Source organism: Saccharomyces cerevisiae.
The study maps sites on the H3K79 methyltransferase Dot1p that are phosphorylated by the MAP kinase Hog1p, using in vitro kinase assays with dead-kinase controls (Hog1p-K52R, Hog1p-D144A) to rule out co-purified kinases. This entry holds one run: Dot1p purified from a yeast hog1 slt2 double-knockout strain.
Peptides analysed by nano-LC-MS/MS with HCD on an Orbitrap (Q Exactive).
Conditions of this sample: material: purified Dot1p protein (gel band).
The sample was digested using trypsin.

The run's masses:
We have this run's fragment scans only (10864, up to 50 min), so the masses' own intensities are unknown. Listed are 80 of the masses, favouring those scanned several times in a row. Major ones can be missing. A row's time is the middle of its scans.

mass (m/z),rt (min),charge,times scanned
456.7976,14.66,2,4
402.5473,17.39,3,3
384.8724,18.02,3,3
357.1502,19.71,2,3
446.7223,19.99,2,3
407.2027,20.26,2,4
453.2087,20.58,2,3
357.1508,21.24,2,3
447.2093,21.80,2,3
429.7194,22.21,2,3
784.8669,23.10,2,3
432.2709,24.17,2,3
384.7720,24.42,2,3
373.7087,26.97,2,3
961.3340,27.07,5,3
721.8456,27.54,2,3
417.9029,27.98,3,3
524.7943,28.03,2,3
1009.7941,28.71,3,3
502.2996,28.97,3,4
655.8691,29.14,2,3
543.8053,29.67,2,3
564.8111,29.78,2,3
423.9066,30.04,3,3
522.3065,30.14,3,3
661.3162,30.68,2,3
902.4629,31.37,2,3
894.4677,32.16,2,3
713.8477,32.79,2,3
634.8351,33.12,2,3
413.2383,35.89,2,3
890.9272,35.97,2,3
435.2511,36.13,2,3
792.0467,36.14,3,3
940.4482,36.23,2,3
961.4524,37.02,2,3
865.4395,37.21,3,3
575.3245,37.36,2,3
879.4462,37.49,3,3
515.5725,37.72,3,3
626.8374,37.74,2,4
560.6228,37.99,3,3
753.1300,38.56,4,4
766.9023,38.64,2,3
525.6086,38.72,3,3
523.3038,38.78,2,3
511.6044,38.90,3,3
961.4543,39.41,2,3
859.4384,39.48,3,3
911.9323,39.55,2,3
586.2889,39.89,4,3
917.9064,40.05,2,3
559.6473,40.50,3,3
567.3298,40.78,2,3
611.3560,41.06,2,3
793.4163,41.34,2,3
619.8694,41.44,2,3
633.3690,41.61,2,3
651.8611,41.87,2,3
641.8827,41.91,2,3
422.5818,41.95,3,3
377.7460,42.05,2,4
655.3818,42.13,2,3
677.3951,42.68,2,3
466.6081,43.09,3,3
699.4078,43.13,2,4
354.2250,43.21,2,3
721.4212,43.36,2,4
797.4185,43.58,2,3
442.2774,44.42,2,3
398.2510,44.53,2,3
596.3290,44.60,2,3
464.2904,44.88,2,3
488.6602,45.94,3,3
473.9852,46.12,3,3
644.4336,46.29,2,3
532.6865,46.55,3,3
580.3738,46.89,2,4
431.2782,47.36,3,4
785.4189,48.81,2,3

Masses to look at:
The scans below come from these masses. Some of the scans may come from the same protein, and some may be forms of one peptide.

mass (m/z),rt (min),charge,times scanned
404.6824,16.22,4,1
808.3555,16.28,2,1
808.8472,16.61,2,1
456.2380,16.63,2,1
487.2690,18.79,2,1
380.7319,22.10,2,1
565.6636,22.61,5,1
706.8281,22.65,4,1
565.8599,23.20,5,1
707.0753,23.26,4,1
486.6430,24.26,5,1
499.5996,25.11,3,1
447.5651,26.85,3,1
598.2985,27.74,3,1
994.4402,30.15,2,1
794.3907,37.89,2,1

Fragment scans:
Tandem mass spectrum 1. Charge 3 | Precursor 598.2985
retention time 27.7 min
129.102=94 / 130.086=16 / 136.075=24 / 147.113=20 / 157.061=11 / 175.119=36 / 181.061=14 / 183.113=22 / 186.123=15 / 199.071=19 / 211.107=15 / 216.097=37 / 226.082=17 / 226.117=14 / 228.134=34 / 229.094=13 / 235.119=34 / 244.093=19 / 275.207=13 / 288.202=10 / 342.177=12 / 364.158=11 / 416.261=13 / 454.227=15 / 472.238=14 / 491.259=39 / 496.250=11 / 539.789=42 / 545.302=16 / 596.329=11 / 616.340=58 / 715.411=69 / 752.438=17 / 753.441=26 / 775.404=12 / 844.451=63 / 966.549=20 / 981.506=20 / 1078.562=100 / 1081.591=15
Sequences that fit:
- NEDDKLPHEVAEQLR | very high, 99%
Matched peaks:
129.102=94 [unassigned] / 130.086=16 [unassigned] / 136.075=24 [unassigned] / 147.113=20 [unassigned] / 157.061=11 [unassigned] / 175.119=36 [y1+] / 181.061=14 [unassigned] / 183.113=22 [unassigned] / 186.123=15 [unassigned] / 199.071=19 [unassigned] / 211.107=15 [unassigned] / 216.097=37 [a2+] / 226.082=17 [b2-H2O+] / 226.117=14 [unassigned] / 228.134=34 [unassigned] / 229.094=13 [unassigned] / 235.119=34 [int(PH)] / 244.093=19 [b2+] / 275.207=13 [unassigned] / 288.202=10 [y2+] / 342.177=12 [unassigned] / 364.158=11 [int(PHE)] / 416.261=13 [y3+] / 454.227=15 [unassigned] / 472.238=14 [int(DDKL)] / 491.259=39 [y8++] / 496.250=11 [unassigned] / 539.789=42 [y9++] / 545.302=16 [y4+] / 596.329=11 [y10++] / 616.340=58 [y5+] / 715.411=69 [y6+] / 752.438=17 [unassigned] / 753.441=26 [unassigned] / 775.404=12 [y13++] / 844.451=63 [y7+] / 966.549=20 [unassigned] / 981.506=20 [y8+] / 1078.562=100 [y9+] / 1081.591=15 [unassigned]

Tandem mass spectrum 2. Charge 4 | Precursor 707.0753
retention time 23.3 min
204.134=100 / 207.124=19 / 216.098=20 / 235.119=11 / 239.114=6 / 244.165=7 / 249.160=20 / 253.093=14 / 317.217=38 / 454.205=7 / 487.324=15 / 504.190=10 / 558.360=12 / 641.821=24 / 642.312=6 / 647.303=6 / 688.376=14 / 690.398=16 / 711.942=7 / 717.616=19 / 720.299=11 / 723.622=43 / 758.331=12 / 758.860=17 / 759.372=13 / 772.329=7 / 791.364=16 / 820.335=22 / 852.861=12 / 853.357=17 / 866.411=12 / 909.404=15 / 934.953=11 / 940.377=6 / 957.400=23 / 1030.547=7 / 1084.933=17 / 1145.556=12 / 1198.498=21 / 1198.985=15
Sequences that fit:
- NTTHHNN(+0.98)HHSQPHHDEEDVAGLIGK | low, 55%
- NTTHHN(+0.98)NHHSQPHHDEEDVAGLIGK | low, 40%
The fragments leave the site open.
Matched peaks (top candidate):
204.134=100 [y2+] / 207.124=19 [int(PH-CO)] / 216.098=20 [b2+] / 235.119=11 [int(PH)] / 239.114=6 [int(TH)] / 244.165=7 [y5++] / 249.160=20 [unassigned] / 253.093=14 [int(N(+0.98)H)] / 317.217=38 [y3+] / 454.205=7 [b4+] / 487.324=15 [y5+] / 504.190=10 [unassigned] / 558.360=12 [y6+] / 641.821=24 [y12++] / 642.312=6 [unassigned] / 647.303=6 [unassigned] / 688.376=14 [unassigned] / 690.398=16 [unassigned] / 711.942=7 [unassigned] / 717.616=19 [unassigned] / 720.299=11 [unassigned] / 723.622=43 [b18+++] / 758.331=12 [unassigned] / 758.860=17 [y14++] / 759.372=13 [unassigned] / 772.329=7 [b13++] / 791.364=16 [y21+++] / 820.335=22 [b7+] / 852.861=12 [unassigned] / 853.357=17 [unassigned] / 866.411=12 [y16++] / 909.404=15 [unassigned] / 934.953=11 [y17++] / 940.377=6 [b8-NH3+] / 957.400=23 [b8+] / 1030.547=7 [y10+] / 1084.933=17 [b18++] / 1145.556=12 [y11+] / 1198.498=21 [b21++] / 1198.985=15 [unassigned]

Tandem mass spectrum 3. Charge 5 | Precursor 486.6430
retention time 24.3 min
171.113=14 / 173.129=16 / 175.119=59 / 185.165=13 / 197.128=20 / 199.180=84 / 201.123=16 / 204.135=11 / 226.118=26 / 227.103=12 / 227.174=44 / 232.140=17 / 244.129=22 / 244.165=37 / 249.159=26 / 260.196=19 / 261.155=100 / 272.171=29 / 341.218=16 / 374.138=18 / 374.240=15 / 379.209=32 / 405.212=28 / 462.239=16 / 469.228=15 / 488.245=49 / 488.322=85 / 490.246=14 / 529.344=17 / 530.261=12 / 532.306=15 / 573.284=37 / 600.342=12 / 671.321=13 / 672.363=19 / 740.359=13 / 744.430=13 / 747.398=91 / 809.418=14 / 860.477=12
Sequences that fit:
- QLQHLKEEEFNSHHVGHFGR | high, 90%
Matched peaks:
171.113=14 [unassigned] / 173.129=16 [unassigned] / 175.119=59 [y1+] / 185.165=13 [unassigned] / 197.128=20 [unassigned] / 199.180=84 [unassigned] / 201.123=16 [unassigned] / 204.135=11 [unassigned] / 226.118=26 [unassigned] / 227.103=12 [unassigned] / 227.174=44 [unassigned] / 232.140=17 [y2+] / 244.129=22 [unassigned] / 244.165=37 [unassigned] / 249.159=26 [unassigned] / 260.196=19 [unassigned] / 261.155=100 [unassigned] / 272.171=29 [unassigned] / 341.218=16 [unassigned] / 374.138=18 [unassigned] / 374.240=15 [unassigned] / 379.209=32 [y3+] / 405.212=28 [y7++] / 462.239=16 [unassigned] / 469.228=15 [unassigned] / 488.245=49 [unassigned] / 488.322=85 [unassigned] / 490.246=14 [b4-NH3+] / 529.344=17 [unassigned] / 530.261=12 [unassigned] / 532.306=15 [unassigned] / 573.284=37 [y5+] / 600.342=12 [unassigned] / 671.321=13 [unassigned] / 672.363=19 [y6+] / 740.359=13 [unassigned] / 744.430=13 [unassigned] / 747.398=91 [unassigned] / 809.418=14 [y7+] / 860.477=12 [unassigned]

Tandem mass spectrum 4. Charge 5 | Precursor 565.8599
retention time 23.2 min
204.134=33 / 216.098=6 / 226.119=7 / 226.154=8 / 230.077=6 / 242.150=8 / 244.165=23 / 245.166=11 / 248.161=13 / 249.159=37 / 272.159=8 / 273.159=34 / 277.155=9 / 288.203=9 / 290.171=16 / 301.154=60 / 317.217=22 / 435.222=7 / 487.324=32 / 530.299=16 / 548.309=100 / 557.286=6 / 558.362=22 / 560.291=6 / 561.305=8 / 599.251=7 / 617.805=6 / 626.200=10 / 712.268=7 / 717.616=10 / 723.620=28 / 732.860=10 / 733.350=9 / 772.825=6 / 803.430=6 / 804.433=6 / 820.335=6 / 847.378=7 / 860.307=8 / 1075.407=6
Sequences that fit:
- NTTHHNN(+0.98)HHSQPHHDEEDVAGLIGK | low, 40%
- NTTHHN(+0.98)NHHSQPHHDEEDVAGLIGK | very low, 30%
- N(+0.98)TTHHNNHHSQPHHDEEDVAGLIGK | very low, 10%
- anything else | very low, 20%
The fragments leave the site open.
Matched peaks (top candidate):
204.134=33 [y2+] / 216.098=6 [b2+] / 226.119=7 [unassigned] / 226.154=8 [unassigned] / 230.077=6 [unassigned] / 242.150=8 [int(AGL)] / 244.165=23 [y5++] / 245.166=11 [unassigned] / 248.161=13 [unassigned] / 249.159=37 [unassigned] / 272.159=8 [unassigned] / 273.159=34 [unassigned] / 277.155=9 [unassigned] / 288.203=9 [unassigned] / 290.171=16 [unassigned] / 301.154=60 [unassigned] / 317.217=22 [y3+] / 435.222=7 [unassigned] / 487.324=32 [y5+] / 530.299=16 [unassigned] / 548.309=100 [unassigned] / 557.286=6 [unassigned] / 558.362=22 [y6+] / 560.291=6 [unassigned] / 561.305=8 [unassigned] / 599.251=7 [b15+++] / 617.805=6 [unassigned] / 626.200=10 [unassigned] / 712.268=7 [unassigned] / 717.616=10 [unassigned] / 723.620=28 [b18+++] / 732.860=10 [unassigned] / 733.350=9 [unassigned] / 772.825=6 [unassigned] / 803.430=6 [unassigned] / 804.433=6 [unassigned] / 820.335=6 [b7+] / 847.378=7 [unassigned] / 860.307=8 [unassigned] / 1075.407=6 [unassigned]

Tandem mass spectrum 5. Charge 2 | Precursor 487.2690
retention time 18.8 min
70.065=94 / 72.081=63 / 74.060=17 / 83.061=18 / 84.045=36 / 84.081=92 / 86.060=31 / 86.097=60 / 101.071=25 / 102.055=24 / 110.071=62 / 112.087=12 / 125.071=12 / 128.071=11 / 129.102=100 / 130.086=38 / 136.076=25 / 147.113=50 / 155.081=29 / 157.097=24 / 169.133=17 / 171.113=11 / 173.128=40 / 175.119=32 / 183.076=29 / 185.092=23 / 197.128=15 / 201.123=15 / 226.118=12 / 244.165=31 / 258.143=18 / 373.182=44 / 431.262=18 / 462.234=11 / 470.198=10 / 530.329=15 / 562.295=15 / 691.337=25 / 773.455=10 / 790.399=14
Sequences that fit:
- (+42.01)-ASDKVGVQK | high, 90%
Matched peaks:
70.065=94 [unassigned] / 72.081=63 [imm(V)] / 74.060=17 [unassigned] / 83.061=18 [unassigned] / 84.045=36 [imm(Q-NH3)] / 84.081=92 [imm(K-NH3)] / 86.060=31 [a1+] / 86.097=60 [unassigned] / 101.071=25 [imm(Q)] / 102.055=24 [unassigned] / 110.071=62 [unassigned] / 112.087=12 [unassigned] / 125.071=12 [unassigned] / 128.071=11 [unassigned] / 129.102=100 [y1-H2O+] / 130.086=38 [y1-NH3+] / 136.076=25 [unassigned] / 147.113=50 [y1+] / 155.081=29 [unassigned] / 157.097=24 [unassigned] / 169.133=17 [unassigned] / 171.113=11 [unassigned] / 173.128=40 [unassigned] / 175.119=32 [unassigned] / 183.076=29 [b2-H2O+] / 185.092=23 [unassigned] / 197.128=15 [unassigned] / 201.123=15 [unassigned] / 226.118=12 [unassigned] / 244.165=31 [unassigned] / 258.143=18 [y2-NH3+] / 373.182=44 [unassigned] / 431.262=18 [y4+] / 462.234=11 [unassigned] / 470.198=10 [unassigned] / 530.329=15 [y5+] / 562.295=15 [unassigned] / 691.337=25 [unassigned] / 773.455=10 [y7+] / 790.399=14 [unassigned]

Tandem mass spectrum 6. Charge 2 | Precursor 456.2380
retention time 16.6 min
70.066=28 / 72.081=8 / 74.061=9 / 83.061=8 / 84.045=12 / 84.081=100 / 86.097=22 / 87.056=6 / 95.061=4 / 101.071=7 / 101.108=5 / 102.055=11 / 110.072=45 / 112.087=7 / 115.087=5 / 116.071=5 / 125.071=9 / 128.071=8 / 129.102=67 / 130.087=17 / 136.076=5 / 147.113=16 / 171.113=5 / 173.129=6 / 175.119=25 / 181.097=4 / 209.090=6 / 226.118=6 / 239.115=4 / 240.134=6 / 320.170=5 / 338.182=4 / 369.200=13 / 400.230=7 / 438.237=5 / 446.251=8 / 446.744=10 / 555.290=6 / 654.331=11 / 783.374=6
Sequences that fit:
- KEGLDGHR | very high, 98%
Matched peaks:
70.066=28 [unassigned] / 72.081=8 [unassigned] / 74.061=9 [unassigned] / 83.061=8 [unassigned] / 84.045=12 [imm(E-H2O)] / 84.081=100 [imm(K-NH3)] / 86.097=22 [imm(L/I)] / 87.056=6 [unassigned] / 95.061=4 [unassigned] / 101.071=7 [unassigned] / 101.108=5 [a1+] / 102.055=11 [imm(E)] / 110.072=45 [imm(H)] / 112.087=7 [imm(R-NH3)] / 115.087=5 [unassigned] / 116.071=5 [unassigned] / 125.071=9 [unassigned] / 128.071=8 [unassigned] / 129.102=67 [unassigned] / 130.087=17 [unassigned] / 136.076=5 [unassigned] / 147.113=16 [unassigned] / 171.113=5 [unassigned] / 173.129=6 [unassigned] / 175.119=25 [y1+] / 181.097=4 [unassigned] / 209.090=6 [unassigned] / 226.118=6 [unassigned] / 239.115=4 [unassigned] / 240.134=6 [b2-H2O+] / 320.170=5 [unassigned] / 338.182=4 [unassigned] / 369.200=13 [y3+] / 400.230=7 [unassigned] / 438.237=5 [unassigned] / 446.251=8 [unassigned] / 446.744=10 [unassigned] / 555.290=6 [unassigned] / 654.331=11 [y6+] / 783.374=6 [y7+]

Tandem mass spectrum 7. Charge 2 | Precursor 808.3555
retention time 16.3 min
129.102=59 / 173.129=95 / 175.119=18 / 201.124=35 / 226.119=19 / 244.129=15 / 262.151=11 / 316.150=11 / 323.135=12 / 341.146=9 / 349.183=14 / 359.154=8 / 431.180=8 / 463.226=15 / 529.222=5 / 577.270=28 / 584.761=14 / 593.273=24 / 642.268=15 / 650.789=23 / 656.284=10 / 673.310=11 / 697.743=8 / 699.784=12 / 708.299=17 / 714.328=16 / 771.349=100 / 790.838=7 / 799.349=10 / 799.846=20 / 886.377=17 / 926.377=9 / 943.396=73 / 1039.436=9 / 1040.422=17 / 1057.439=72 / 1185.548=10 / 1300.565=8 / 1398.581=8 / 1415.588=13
Sequences that fit:
- SIDDKNGDGHNNSSR | very high, 99%
Matched peaks:
129.102=59 [unassigned] / 173.129=95 [a2+] / 175.119=18 [y1+] / 201.124=35 [b2+] / 226.119=19 [unassigned] / 244.129=15 [int(DK)] / 262.151=11 [y2+] / 316.150=11 [b3+] / 323.135=12 [unassigned] / 341.146=9 [unassigned] / 349.183=14 [y3+] / 359.154=8 [int(DDK)] / 431.180=8 [b4+] / 463.226=15 [y4+] / 529.222=5 [y10++] / 577.270=28 [y5+] / 584.761=14 [y11-NH3++] / 593.273=24 [y11++] / 642.268=15 [y12-NH3++] / 650.789=23 [y12++] / 656.284=10 [b6-NH3+] / 673.310=11 [b6+] / 697.743=8 [unassigned] / 699.784=12 [y13-NH3++] / 708.299=17 [y13++] / 714.328=16 [y6+] / 771.349=100 [y7+] / 790.838=7 [unassigned] / 799.349=10 [p-H2O++] / 799.846=20 [p-NH3++] / 886.377=17 [y8+] / 926.377=9 [y9-NH3+] / 943.396=73 [y9+] / 1039.436=9 [b10+] / 1040.422=17 [y10-NH3+] / 1057.439=72 [y10+] / 1185.548=10 [unassigned] / 1300.565=8 [y12+] / 1398.581=8 [unassigned] / 1415.588=13 [y13+]

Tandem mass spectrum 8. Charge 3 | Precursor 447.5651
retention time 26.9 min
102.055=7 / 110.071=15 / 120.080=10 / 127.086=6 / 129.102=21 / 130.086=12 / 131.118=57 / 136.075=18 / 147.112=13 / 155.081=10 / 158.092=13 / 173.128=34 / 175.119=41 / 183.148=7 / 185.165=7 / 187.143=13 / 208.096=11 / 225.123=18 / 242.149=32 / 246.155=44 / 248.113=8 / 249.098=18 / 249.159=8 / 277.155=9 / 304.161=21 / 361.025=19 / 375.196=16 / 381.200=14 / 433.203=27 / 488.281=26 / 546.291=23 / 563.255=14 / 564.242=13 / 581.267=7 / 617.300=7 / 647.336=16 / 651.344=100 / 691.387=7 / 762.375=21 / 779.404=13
Sequences that fit:
- QHLSDITLEER | very high, 99%
Matched peaks:
102.055=7 [imm(E)] / 110.071=15 [imm(H)] / 120.080=10 [unassigned] / 127.086=6 [unassigned] / 129.102=21 [unassigned] / 130.086=12 [unassigned] / 131.118=57 [unassigned] / 136.075=18 [unassigned] / 147.112=13 [unassigned] / 155.081=10 [unassigned] / 158.092=13 [y1-NH3+] / 173.128=34 [unassigned] / 175.119=41 [y1+] / 183.148=7 [unassigned] / 185.165=7 [unassigned] / 187.143=13 [unassigned] / 208.096=11 [unassigned] / 225.123=18 [unassigned] / 242.149=32 [unassigned] / 246.155=44 [unassigned] / 248.113=8 [b2-H2O+] / 249.098=18 [b2-NH3+] / 249.159=8 [unassigned] / 277.155=9 [unassigned] / 304.161=21 [y2+] / 361.025=19 [unassigned] / 375.196=16 [unassigned] / 381.200=14 [unassigned] / 433.203=27 [y3+] / 488.281=26 [unassigned] / 546.291=23 [y4+] / 563.255=14 [b5-H2O+] / 564.242=13 [b5-NH3+] / 581.267=7 [b5+] / 617.300=7 [unassigned] / 647.336=16 [y5+] / 651.344=100 [unassigned] / 691.387=7 [unassigned] / 762.375=21 [unassigned] / 779.404=13 [unassigned]

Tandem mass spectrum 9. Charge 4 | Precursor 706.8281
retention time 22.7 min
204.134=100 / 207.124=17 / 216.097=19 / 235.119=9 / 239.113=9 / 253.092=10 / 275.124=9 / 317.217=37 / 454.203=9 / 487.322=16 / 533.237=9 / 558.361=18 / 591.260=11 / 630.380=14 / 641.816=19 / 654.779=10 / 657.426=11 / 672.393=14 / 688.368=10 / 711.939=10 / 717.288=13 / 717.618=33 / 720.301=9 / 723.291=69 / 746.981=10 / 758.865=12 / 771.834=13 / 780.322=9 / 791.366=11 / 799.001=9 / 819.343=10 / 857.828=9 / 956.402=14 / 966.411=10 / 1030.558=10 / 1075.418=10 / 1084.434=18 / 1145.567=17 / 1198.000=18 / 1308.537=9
Sequences that fit:
- NTTHHNNHHSQPHHDEEDVAGLIGK | very high, 99%
Matched peaks:
204.134=100 [y2+] / 207.124=17 [int(PH-CO)] / 216.097=19 [b2+] / 235.119=9 [int(PH)] / 239.113=9 [int(TH)] / 253.092=10 [int(HD)] / 275.124=9 [int(HH)] / 317.217=37 [y3+] / 454.203=9 [b4+] / 487.322=16 [y5+] / 533.237=9 [unassigned] / 558.361=18 [y6+] / 591.260=11 [b5+] / 630.380=14 [unassigned] / 641.816=19 [y12++] / 654.779=10 [b11++] / 657.426=11 [y7+] / 672.393=14 [unassigned] / 688.368=10 [unassigned] / 711.939=10 [unassigned] / 717.288=13 [unassigned] / 717.618=33 [unassigned] / 720.301=9 [unassigned] / 723.291=69 [b18+++] / 746.981=10 [unassigned] / 758.865=12 [y14++] / 771.834=13 [b13++] / 780.322=9 [unassigned] / 791.366=11 [unassigned] / 799.001=9 [b21+++] / 819.343=10 [b7+] / 857.828=9 [unassigned] / 956.402=14 [b8+] / 966.411=10 [unassigned] / 1030.558=10 [unassigned] / 1075.418=10 [b18-H2O++] / 1084.434=18 [b18++] / 1145.567=17 [y11+] / 1198.000=18 [b21++] / 1308.537=9 [b11+]

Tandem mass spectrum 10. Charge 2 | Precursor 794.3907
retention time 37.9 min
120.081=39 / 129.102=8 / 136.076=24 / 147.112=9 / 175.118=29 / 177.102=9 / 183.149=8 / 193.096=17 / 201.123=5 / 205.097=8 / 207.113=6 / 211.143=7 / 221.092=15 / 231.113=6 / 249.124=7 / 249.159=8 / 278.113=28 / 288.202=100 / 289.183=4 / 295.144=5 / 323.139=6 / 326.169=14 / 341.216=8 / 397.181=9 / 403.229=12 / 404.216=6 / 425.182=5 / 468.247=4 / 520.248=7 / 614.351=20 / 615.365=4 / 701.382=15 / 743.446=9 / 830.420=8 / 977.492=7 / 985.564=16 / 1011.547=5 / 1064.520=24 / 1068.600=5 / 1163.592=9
Sequences that fit:
- GYGFVSFESPLDAAK | very high, 99%
Matched peaks:
120.081=39 [imm(F)] / 129.102=8 [y1-H2O+] / 136.076=24 [imm(Y)] / 147.112=9 [y1+] / 175.118=29 [unassigned] / 177.102=9 [int(GF-CO)] / 183.149=8 [int(PL-CO)] / 193.096=17 [a2+] / 201.123=5 [y2-NH3+] / 205.097=8 [int(GF)] / 207.113=6 [unassigned] / 211.143=7 [int(PL)] / 221.092=15 [b2+] / 231.113=6 [unassigned] / 249.124=7 [unassigned] / 249.159=8 [unassigned] / 278.113=28 [b3+] / 288.202=100 [unassigned] / 289.183=4 [y3+] / 295.144=5 [unassigned] / 323.139=6 [unassigned] / 326.169=14 [int(PLD)] / 341.216=8 [unassigned] / 397.181=9 [unassigned] / 403.229=12 [unassigned] / 404.216=6 [y4+] / 425.182=5 [b4+] / 468.247=4 [int(PLDAA)] / 520.248=7 [unassigned] / 614.351=20 [y6+] / 615.365=4 [unassigned] / 701.382=15 [y7+] / 743.446=9 [unassigned] / 830.420=8 [y8+] / 977.492=7 [y9+] / 985.564=16 [unassigned] / 1011.547=5 [unassigned] / 1064.520=24 [y10+] / 1068.600=5 [unassigned] / 1163.592=9 [y11+]

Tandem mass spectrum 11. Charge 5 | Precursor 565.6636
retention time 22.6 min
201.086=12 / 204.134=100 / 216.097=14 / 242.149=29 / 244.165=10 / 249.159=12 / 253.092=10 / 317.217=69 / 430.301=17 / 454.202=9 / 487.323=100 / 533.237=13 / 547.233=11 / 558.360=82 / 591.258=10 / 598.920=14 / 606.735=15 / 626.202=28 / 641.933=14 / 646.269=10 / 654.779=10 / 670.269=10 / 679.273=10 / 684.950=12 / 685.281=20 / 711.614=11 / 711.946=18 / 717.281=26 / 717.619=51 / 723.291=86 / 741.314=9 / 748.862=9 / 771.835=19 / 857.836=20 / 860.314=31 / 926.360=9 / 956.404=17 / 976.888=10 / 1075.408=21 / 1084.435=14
Same neutral mass as scan 9, in a different charge state and at about the same time. Shared peaks include scan 9's b11++, b13++, b18++, b18+++, y2+, y3+, y5+ and y6+.
Sequences that fit:
- NTTHHNNHHSQPHHDEEDVAGLIGK | very high, 99%
Matched peaks:
201.086=12 [unassigned] / 204.134=100 [y2+] / 216.097=14 [b2+] / 242.149=29 [int(AGL)] / 244.165=10 [y5++] / 249.159=12 [unassigned] / 253.092=10 [int(HD)] / 317.217=69 [y3+] / 430.301=17 [y4+] / 454.202=9 [b4+] / 487.323=100 [y5+] / 533.237=13 [unassigned] / 547.233=11 [b9++] / 558.360=82 [y6+] / 591.258=10 [b5+] / 598.920=14 [b15+++] / 606.735=15 [unassigned] / 626.202=28 [unassigned] / 641.933=14 [b16+++] / 646.269=10 [b11-NH3++] / 654.779=10 [b11++] / 670.269=10 [unassigned] / 679.273=10 [unassigned] / 684.950=12 [b17+++] / 685.281=20 [b17+++ isotope] / 711.614=11 [unassigned] / 711.946=18 [unassigned] / 717.281=26 [unassigned] / 717.619=51 [unassigned] / 723.291=86 [b18+++] / 741.314=9 [unassigned] / 748.862=9 [unassigned] / 771.835=19 [b13++] / 857.836=20 [unassigned] / 860.314=31 [unassigned] / 926.360=9 [unassigned] / 956.404=17 [b8+] / 976.888=10 [unassigned] / 1075.408=21 [unassigned] / 1084.435=14 [b18++]

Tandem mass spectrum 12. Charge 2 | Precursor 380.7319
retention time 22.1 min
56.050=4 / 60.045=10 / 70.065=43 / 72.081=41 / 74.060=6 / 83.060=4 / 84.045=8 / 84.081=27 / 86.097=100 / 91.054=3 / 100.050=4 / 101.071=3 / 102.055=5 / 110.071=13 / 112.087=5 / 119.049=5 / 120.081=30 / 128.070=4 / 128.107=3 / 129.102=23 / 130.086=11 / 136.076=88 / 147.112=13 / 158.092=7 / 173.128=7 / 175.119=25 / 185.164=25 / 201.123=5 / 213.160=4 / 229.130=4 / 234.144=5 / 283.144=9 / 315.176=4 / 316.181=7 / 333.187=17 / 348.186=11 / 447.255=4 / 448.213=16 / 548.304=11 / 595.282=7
Sequences that fit:
- VITVGGSK | very high, 98%
Matched peaks:
56.050=4 [unassigned] / 60.045=10 [imm(S)] / 70.065=43 [unassigned] / 72.081=41 [imm(V)] / 74.060=6 [imm(T)] / 83.060=4 [unassigned] / 84.045=8 [unassigned] / 84.081=27 [imm(K-NH3)] / 86.097=100 [imm(L/I)] / 91.054=3 [unassigned] / 100.050=4 [unassigned] / 101.071=3 [unassigned] / 102.055=5 [unassigned] / 110.071=13 [unassigned] / 112.087=5 [unassigned] / 119.049=5 [unassigned] / 120.081=30 [unassigned] / 128.070=4 [unassigned] / 128.107=3 [unassigned] / 129.102=23 [y1-H2O+] / 130.086=11 [y1-NH3+] / 136.076=88 [unassigned] / 147.112=13 [y1+] / 158.092=7 [unassigned] / 173.128=7 [unassigned] / 175.119=25 [unassigned] / 185.164=25 [a2+] / 201.123=5 [unassigned] / 213.160=4 [b2+] / 229.130=4 [unassigned] / 234.144=5 [y2+] / 283.144=9 [unassigned] / 315.176=4 [unassigned] / 316.181=7 [unassigned] / 333.187=17 [unassigned] / 348.186=11 [y4+] / 447.255=4 [y5+] / 448.213=16 [unassigned] / 548.304=11 [y6+] / 595.282=7 [unassigned]

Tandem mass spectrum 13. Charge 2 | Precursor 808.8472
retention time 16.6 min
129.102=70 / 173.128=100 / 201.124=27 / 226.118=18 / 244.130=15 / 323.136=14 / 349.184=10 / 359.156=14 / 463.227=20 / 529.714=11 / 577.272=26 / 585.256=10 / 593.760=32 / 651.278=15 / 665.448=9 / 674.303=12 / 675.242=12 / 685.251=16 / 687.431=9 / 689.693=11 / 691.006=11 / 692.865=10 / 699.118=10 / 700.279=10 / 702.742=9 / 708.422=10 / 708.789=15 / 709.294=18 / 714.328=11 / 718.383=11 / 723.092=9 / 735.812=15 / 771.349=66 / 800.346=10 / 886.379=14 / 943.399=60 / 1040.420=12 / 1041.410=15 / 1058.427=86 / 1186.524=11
Compared with scan 7, this peptide measures about 0.98 Da heavier. Recurring here: that scan's b2+, y3+, y4+, y5+, y6+, y7+, y8+ and y9+. Moved by the same mass, divided by the ion's charge: scan 7's b6+ to 674.303, b10+ to 1040.420, y10+ to 1058.427, y10++ to 529.714, y11++ to 593.760.
Sequences that fit:
- SIDDKN(+0.98)GDGHNNSSR | very high, 99%
Matched peaks:
129.102=70 [unassigned] / 173.128=100 [a2+] / 201.124=27 [b2+] / 226.118=18 [unassigned] / 244.130=15 [int(DK)] / 323.136=14 [unassigned] / 349.184=10 [y3+] / 359.156=14 [int(DDK)] / 463.227=20 [y4+] / 529.714=11 [y10++] / 577.272=26 [y5+] / 585.256=10 [y11-NH3++] / 593.760=32 [y11++] / 651.278=15 [y12++] / 665.448=9 [unassigned] / 674.303=12 [b6+] / 675.242=12 [unassigned] / 685.251=16 [unassigned] / 687.431=9 [unassigned] / 689.693=11 [unassigned] / 691.006=11 [unassigned] / 692.865=10 [unassigned] / 699.118=10 [unassigned] / 700.279=10 [y13-NH3++] / 702.742=9 [unassigned] / 708.422=10 [unassigned] / 708.789=15 [y13++] / 709.294=18 [y13++ isotope] / 714.328=11 [y6+] / 718.383=11 [unassigned] / 723.092=9 [unassigned] / 735.812=15 [unassigned] / 771.349=66 [y7+] / 800.346=10 [unassigned] / 886.379=14 [y8+] / 943.399=60 [y9+] / 1040.420=12 [b10+] / 1041.410=15 [y10-NH3+] / 1058.427=86 [y10+] / 1186.524=11 [y11+]

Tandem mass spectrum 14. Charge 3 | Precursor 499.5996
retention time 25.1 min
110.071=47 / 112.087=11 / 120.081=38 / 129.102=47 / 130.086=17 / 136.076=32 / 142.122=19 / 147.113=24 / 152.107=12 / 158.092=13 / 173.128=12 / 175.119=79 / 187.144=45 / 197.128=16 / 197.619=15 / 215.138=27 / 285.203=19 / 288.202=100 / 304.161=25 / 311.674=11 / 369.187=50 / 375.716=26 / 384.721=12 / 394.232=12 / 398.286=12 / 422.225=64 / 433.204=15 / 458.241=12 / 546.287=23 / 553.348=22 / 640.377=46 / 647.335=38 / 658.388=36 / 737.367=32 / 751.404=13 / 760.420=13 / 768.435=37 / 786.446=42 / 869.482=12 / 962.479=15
Compared with scan 8, this peptide measures about 156.10 Da heavier. Shared peaks include scan 8's y1+, y2+, y3+, y4+ and y5+. Shifted by that mass: scan 8's b5+ to 737.367 (b6+ here).
Sequences that fit:
- RQHLSDITLEER | very high, 99%
Matched peaks:
110.071=47 [imm(H)] / 112.087=11 [imm(R-NH3)] / 120.081=38 [unassigned] / 129.102=47 [unassigned] / 130.086=17 [unassigned] / 136.076=32 [unassigned] / 142.122=19 [unassigned] / 147.113=24 [unassigned] / 152.107=12 [unassigned] / 158.092=13 [y1-NH3+] / 173.128=12 [unassigned] / 175.119=79 [y1+] / 187.144=45 [unassigned] / 197.128=16 [unassigned] / 197.619=15 [unassigned] / 215.138=27 [unassigned] / 285.203=19 [unassigned] / 288.202=100 [unassigned] / 304.161=25 [y2+] / 311.674=11 [b5++] / 369.187=50 [b6++] / 375.716=26 [unassigned] / 384.721=12 [unassigned] / 394.232=12 [a3+] / 398.286=12 [unassigned] / 422.225=64 [b3+] / 433.204=15 [y3+] / 458.241=12 [unassigned] / 546.287=23 [y4+] / 553.348=22 [unassigned] / 640.377=46 [unassigned] / 647.335=38 [y5+] / 658.388=36 [unassigned] / 737.367=32 [b6+] / 751.404=13 [unassigned] / 760.420=13 [y6+] / 768.435=37 [unassigned] / 786.446=42 [unassigned] / 869.482=12 [unassigned] / 962.479=15 [y8+]

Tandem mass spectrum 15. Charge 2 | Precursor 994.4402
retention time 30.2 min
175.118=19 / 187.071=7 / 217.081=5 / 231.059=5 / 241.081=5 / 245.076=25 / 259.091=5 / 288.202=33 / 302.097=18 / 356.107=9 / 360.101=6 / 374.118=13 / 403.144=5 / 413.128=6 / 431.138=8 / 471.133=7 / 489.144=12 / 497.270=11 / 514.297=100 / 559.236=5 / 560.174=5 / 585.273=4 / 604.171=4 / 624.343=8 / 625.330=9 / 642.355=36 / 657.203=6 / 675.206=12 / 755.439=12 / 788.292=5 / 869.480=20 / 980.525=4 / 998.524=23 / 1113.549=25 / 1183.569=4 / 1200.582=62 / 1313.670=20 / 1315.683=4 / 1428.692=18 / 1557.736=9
Sequences that fit:
- ADDEEDLSDENIQPELR | very high, 99%
Matched peaks:
175.118=19 [y1+] / 187.071=7 [b2+] / 217.081=5 [int(DE-CO)] / 231.059=5 [int(DD)] / 241.081=5 [int(EE-H2O)] / 245.076=25 [int(DE)] / 259.091=5 [int(EE)] / 288.202=33 [y2+] / 302.097=18 [b3+] / 356.107=9 [int(DEE-H2O)] / 360.101=6 [int(DDE)] / 374.118=13 [int(DEE)] / 403.144=5 [a4+] / 413.128=6 [b4-H2O+] / 431.138=8 [b4+] / 471.133=7 [unassigned] / 489.144=12 [int(DDEE)] / 497.270=11 [y4-NH3+] / 514.297=100 [y4+] / 559.236=5 [unassigned] / 560.174=5 [unassigned] / 585.273=4 [unassigned] / 604.171=4 [unassigned] / 624.343=8 [y5-H2O+] / 625.330=9 [y5-NH3+] / 642.355=36 [y5+] / 657.203=6 [b6-H2O+] / 675.206=12 [b6+] / 755.439=12 [y6+] / 788.292=5 [b7+] / 869.480=20 [y7+] / 980.525=4 [unassigned] / 998.524=23 [y8+] / 1113.549=25 [y9+] / 1183.569=4 [unassigned] / 1200.582=62 [y10+] / 1313.670=20 [y11+] / 1315.683=4 [unassigned] / 1428.692=18 [y12+] / 1557.736=9 [y13+]

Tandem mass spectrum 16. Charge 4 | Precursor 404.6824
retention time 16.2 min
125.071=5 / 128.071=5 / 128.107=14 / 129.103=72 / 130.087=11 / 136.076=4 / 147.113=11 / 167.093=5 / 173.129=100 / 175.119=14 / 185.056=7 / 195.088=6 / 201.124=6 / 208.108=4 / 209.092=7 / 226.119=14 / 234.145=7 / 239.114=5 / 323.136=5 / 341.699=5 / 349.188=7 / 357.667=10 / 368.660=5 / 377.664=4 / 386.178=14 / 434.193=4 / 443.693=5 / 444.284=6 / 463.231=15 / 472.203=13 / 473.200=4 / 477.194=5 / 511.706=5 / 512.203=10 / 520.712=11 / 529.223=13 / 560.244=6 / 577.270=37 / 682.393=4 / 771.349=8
The same neutral mass as scan 7, at another charge and at about the same time. Recurring here: scan 7's b2+, y1+, y3+, y4+, y5+, y7+ and y10++.
Sequences that fit:
- SIDDKNGDGHNNSSR | very high, 99%
Matched peaks:
125.071=5 [unassigned] / 128.071=5 [unassigned] / 128.107=14 [unassigned] / 129.103=72 [unassigned] / 130.087=11 [unassigned] / 136.076=4 [unassigned] / 147.113=11 [unassigned] / 167.093=5 [int(GH-CO)] / 173.129=100 [a2+] / 175.119=14 [y1+] / 185.056=7 [unassigned] / 195.088=6 [int(GH)] / 201.124=6 [b2+] / 208.108=4 [unassigned] / 209.092=7 [unassigned] / 226.119=14 [unassigned] / 234.145=7 [unassigned] / 239.114=5 [unassigned] / 323.136=5 [unassigned] / 341.699=5 [unassigned] / 349.188=7 [y3+] / 357.667=10 [y6++] / 368.660=5 [unassigned] / 377.664=4 [y7-NH3++] / 386.178=14 [y7++] / 434.193=4 [y12+++] / 443.693=5 [y8++] / 444.284=6 [unassigned] / 463.231=15 [y4+] / 472.203=13 [y9++] / 473.200=4 [int(DDKN)] / 477.194=5 [unassigned] / 511.706=5 [unassigned] / 512.203=10 [unassigned] / 520.712=11 [y10-NH3++] / 529.223=13 [y10++] / 560.244=6 [y5-NH3+] / 577.270=37 [y5+] / 682.393=4 [unassigned] / 771.349=8 [y7+]

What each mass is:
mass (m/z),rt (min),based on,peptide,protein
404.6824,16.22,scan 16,SIDDKNGDGHNNSSR,ABF1
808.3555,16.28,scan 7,SIDDKNGDGHNNSSR,ABF1
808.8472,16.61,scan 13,SIDDKN(+0.98)GDGHNNSSR,ABF1
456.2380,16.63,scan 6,KEGLDGHR,HIS4
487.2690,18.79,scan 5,(+42.01)-ASDKVGVQK,HIS4
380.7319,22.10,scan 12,VITVGGSK,YGR250C
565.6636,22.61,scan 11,NTTHHNNHHSQPHHDEEDVAGLIGK,ABF1
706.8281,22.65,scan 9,NTTHHNNHHSQPHHDEEDVAGLIGK,ABF1
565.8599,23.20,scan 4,NTTHHNN(+0.98)HHSQPHHDEEDVAGLIGK (only a guess),"ABF1, if the peptide is right"
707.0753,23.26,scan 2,NTTHHNN(+0.98)HHSQPHHDEEDVAGLIGK (site uncertain),ABF1
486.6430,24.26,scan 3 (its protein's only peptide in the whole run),QLQHLKEEEFNSHHVGHFGR,CAF20 (rests on one peptide)
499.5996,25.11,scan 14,RQHLSDITLEER,ABF1
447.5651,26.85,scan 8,QHLSDITLEER,ABF1
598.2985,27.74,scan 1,NEDDKLPHEVAEQLR,ABF1
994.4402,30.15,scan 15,ADDEEDLSDENIQPELR,ABF1
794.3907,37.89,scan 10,GYGFVSFESPLDAAK,YGR250C

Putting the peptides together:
- Scans 1, 2, 7, 8, 9, 11, 13, 14, 15 and 16: 6 peptides of ARS-binding factor 1 (ABF1, P14164). These scans cover residues 591-605, 626-652 and 688-729 of its 731 residues. Scan 4 may belong here too.
- Scans 5 and 6: 2 peptides of Histidine biosynthesis trifunctional protein (HIS4, P00815). These scans cover residues 364-372 and 774-781 of its 799 residues.
- Scans 10 and 12: 2 peptides of Uncharacterized RNA-binding protein YGR250C (YGR250C, P53316). These scans cover residues 571-578 and 601-615 of its 781 residues.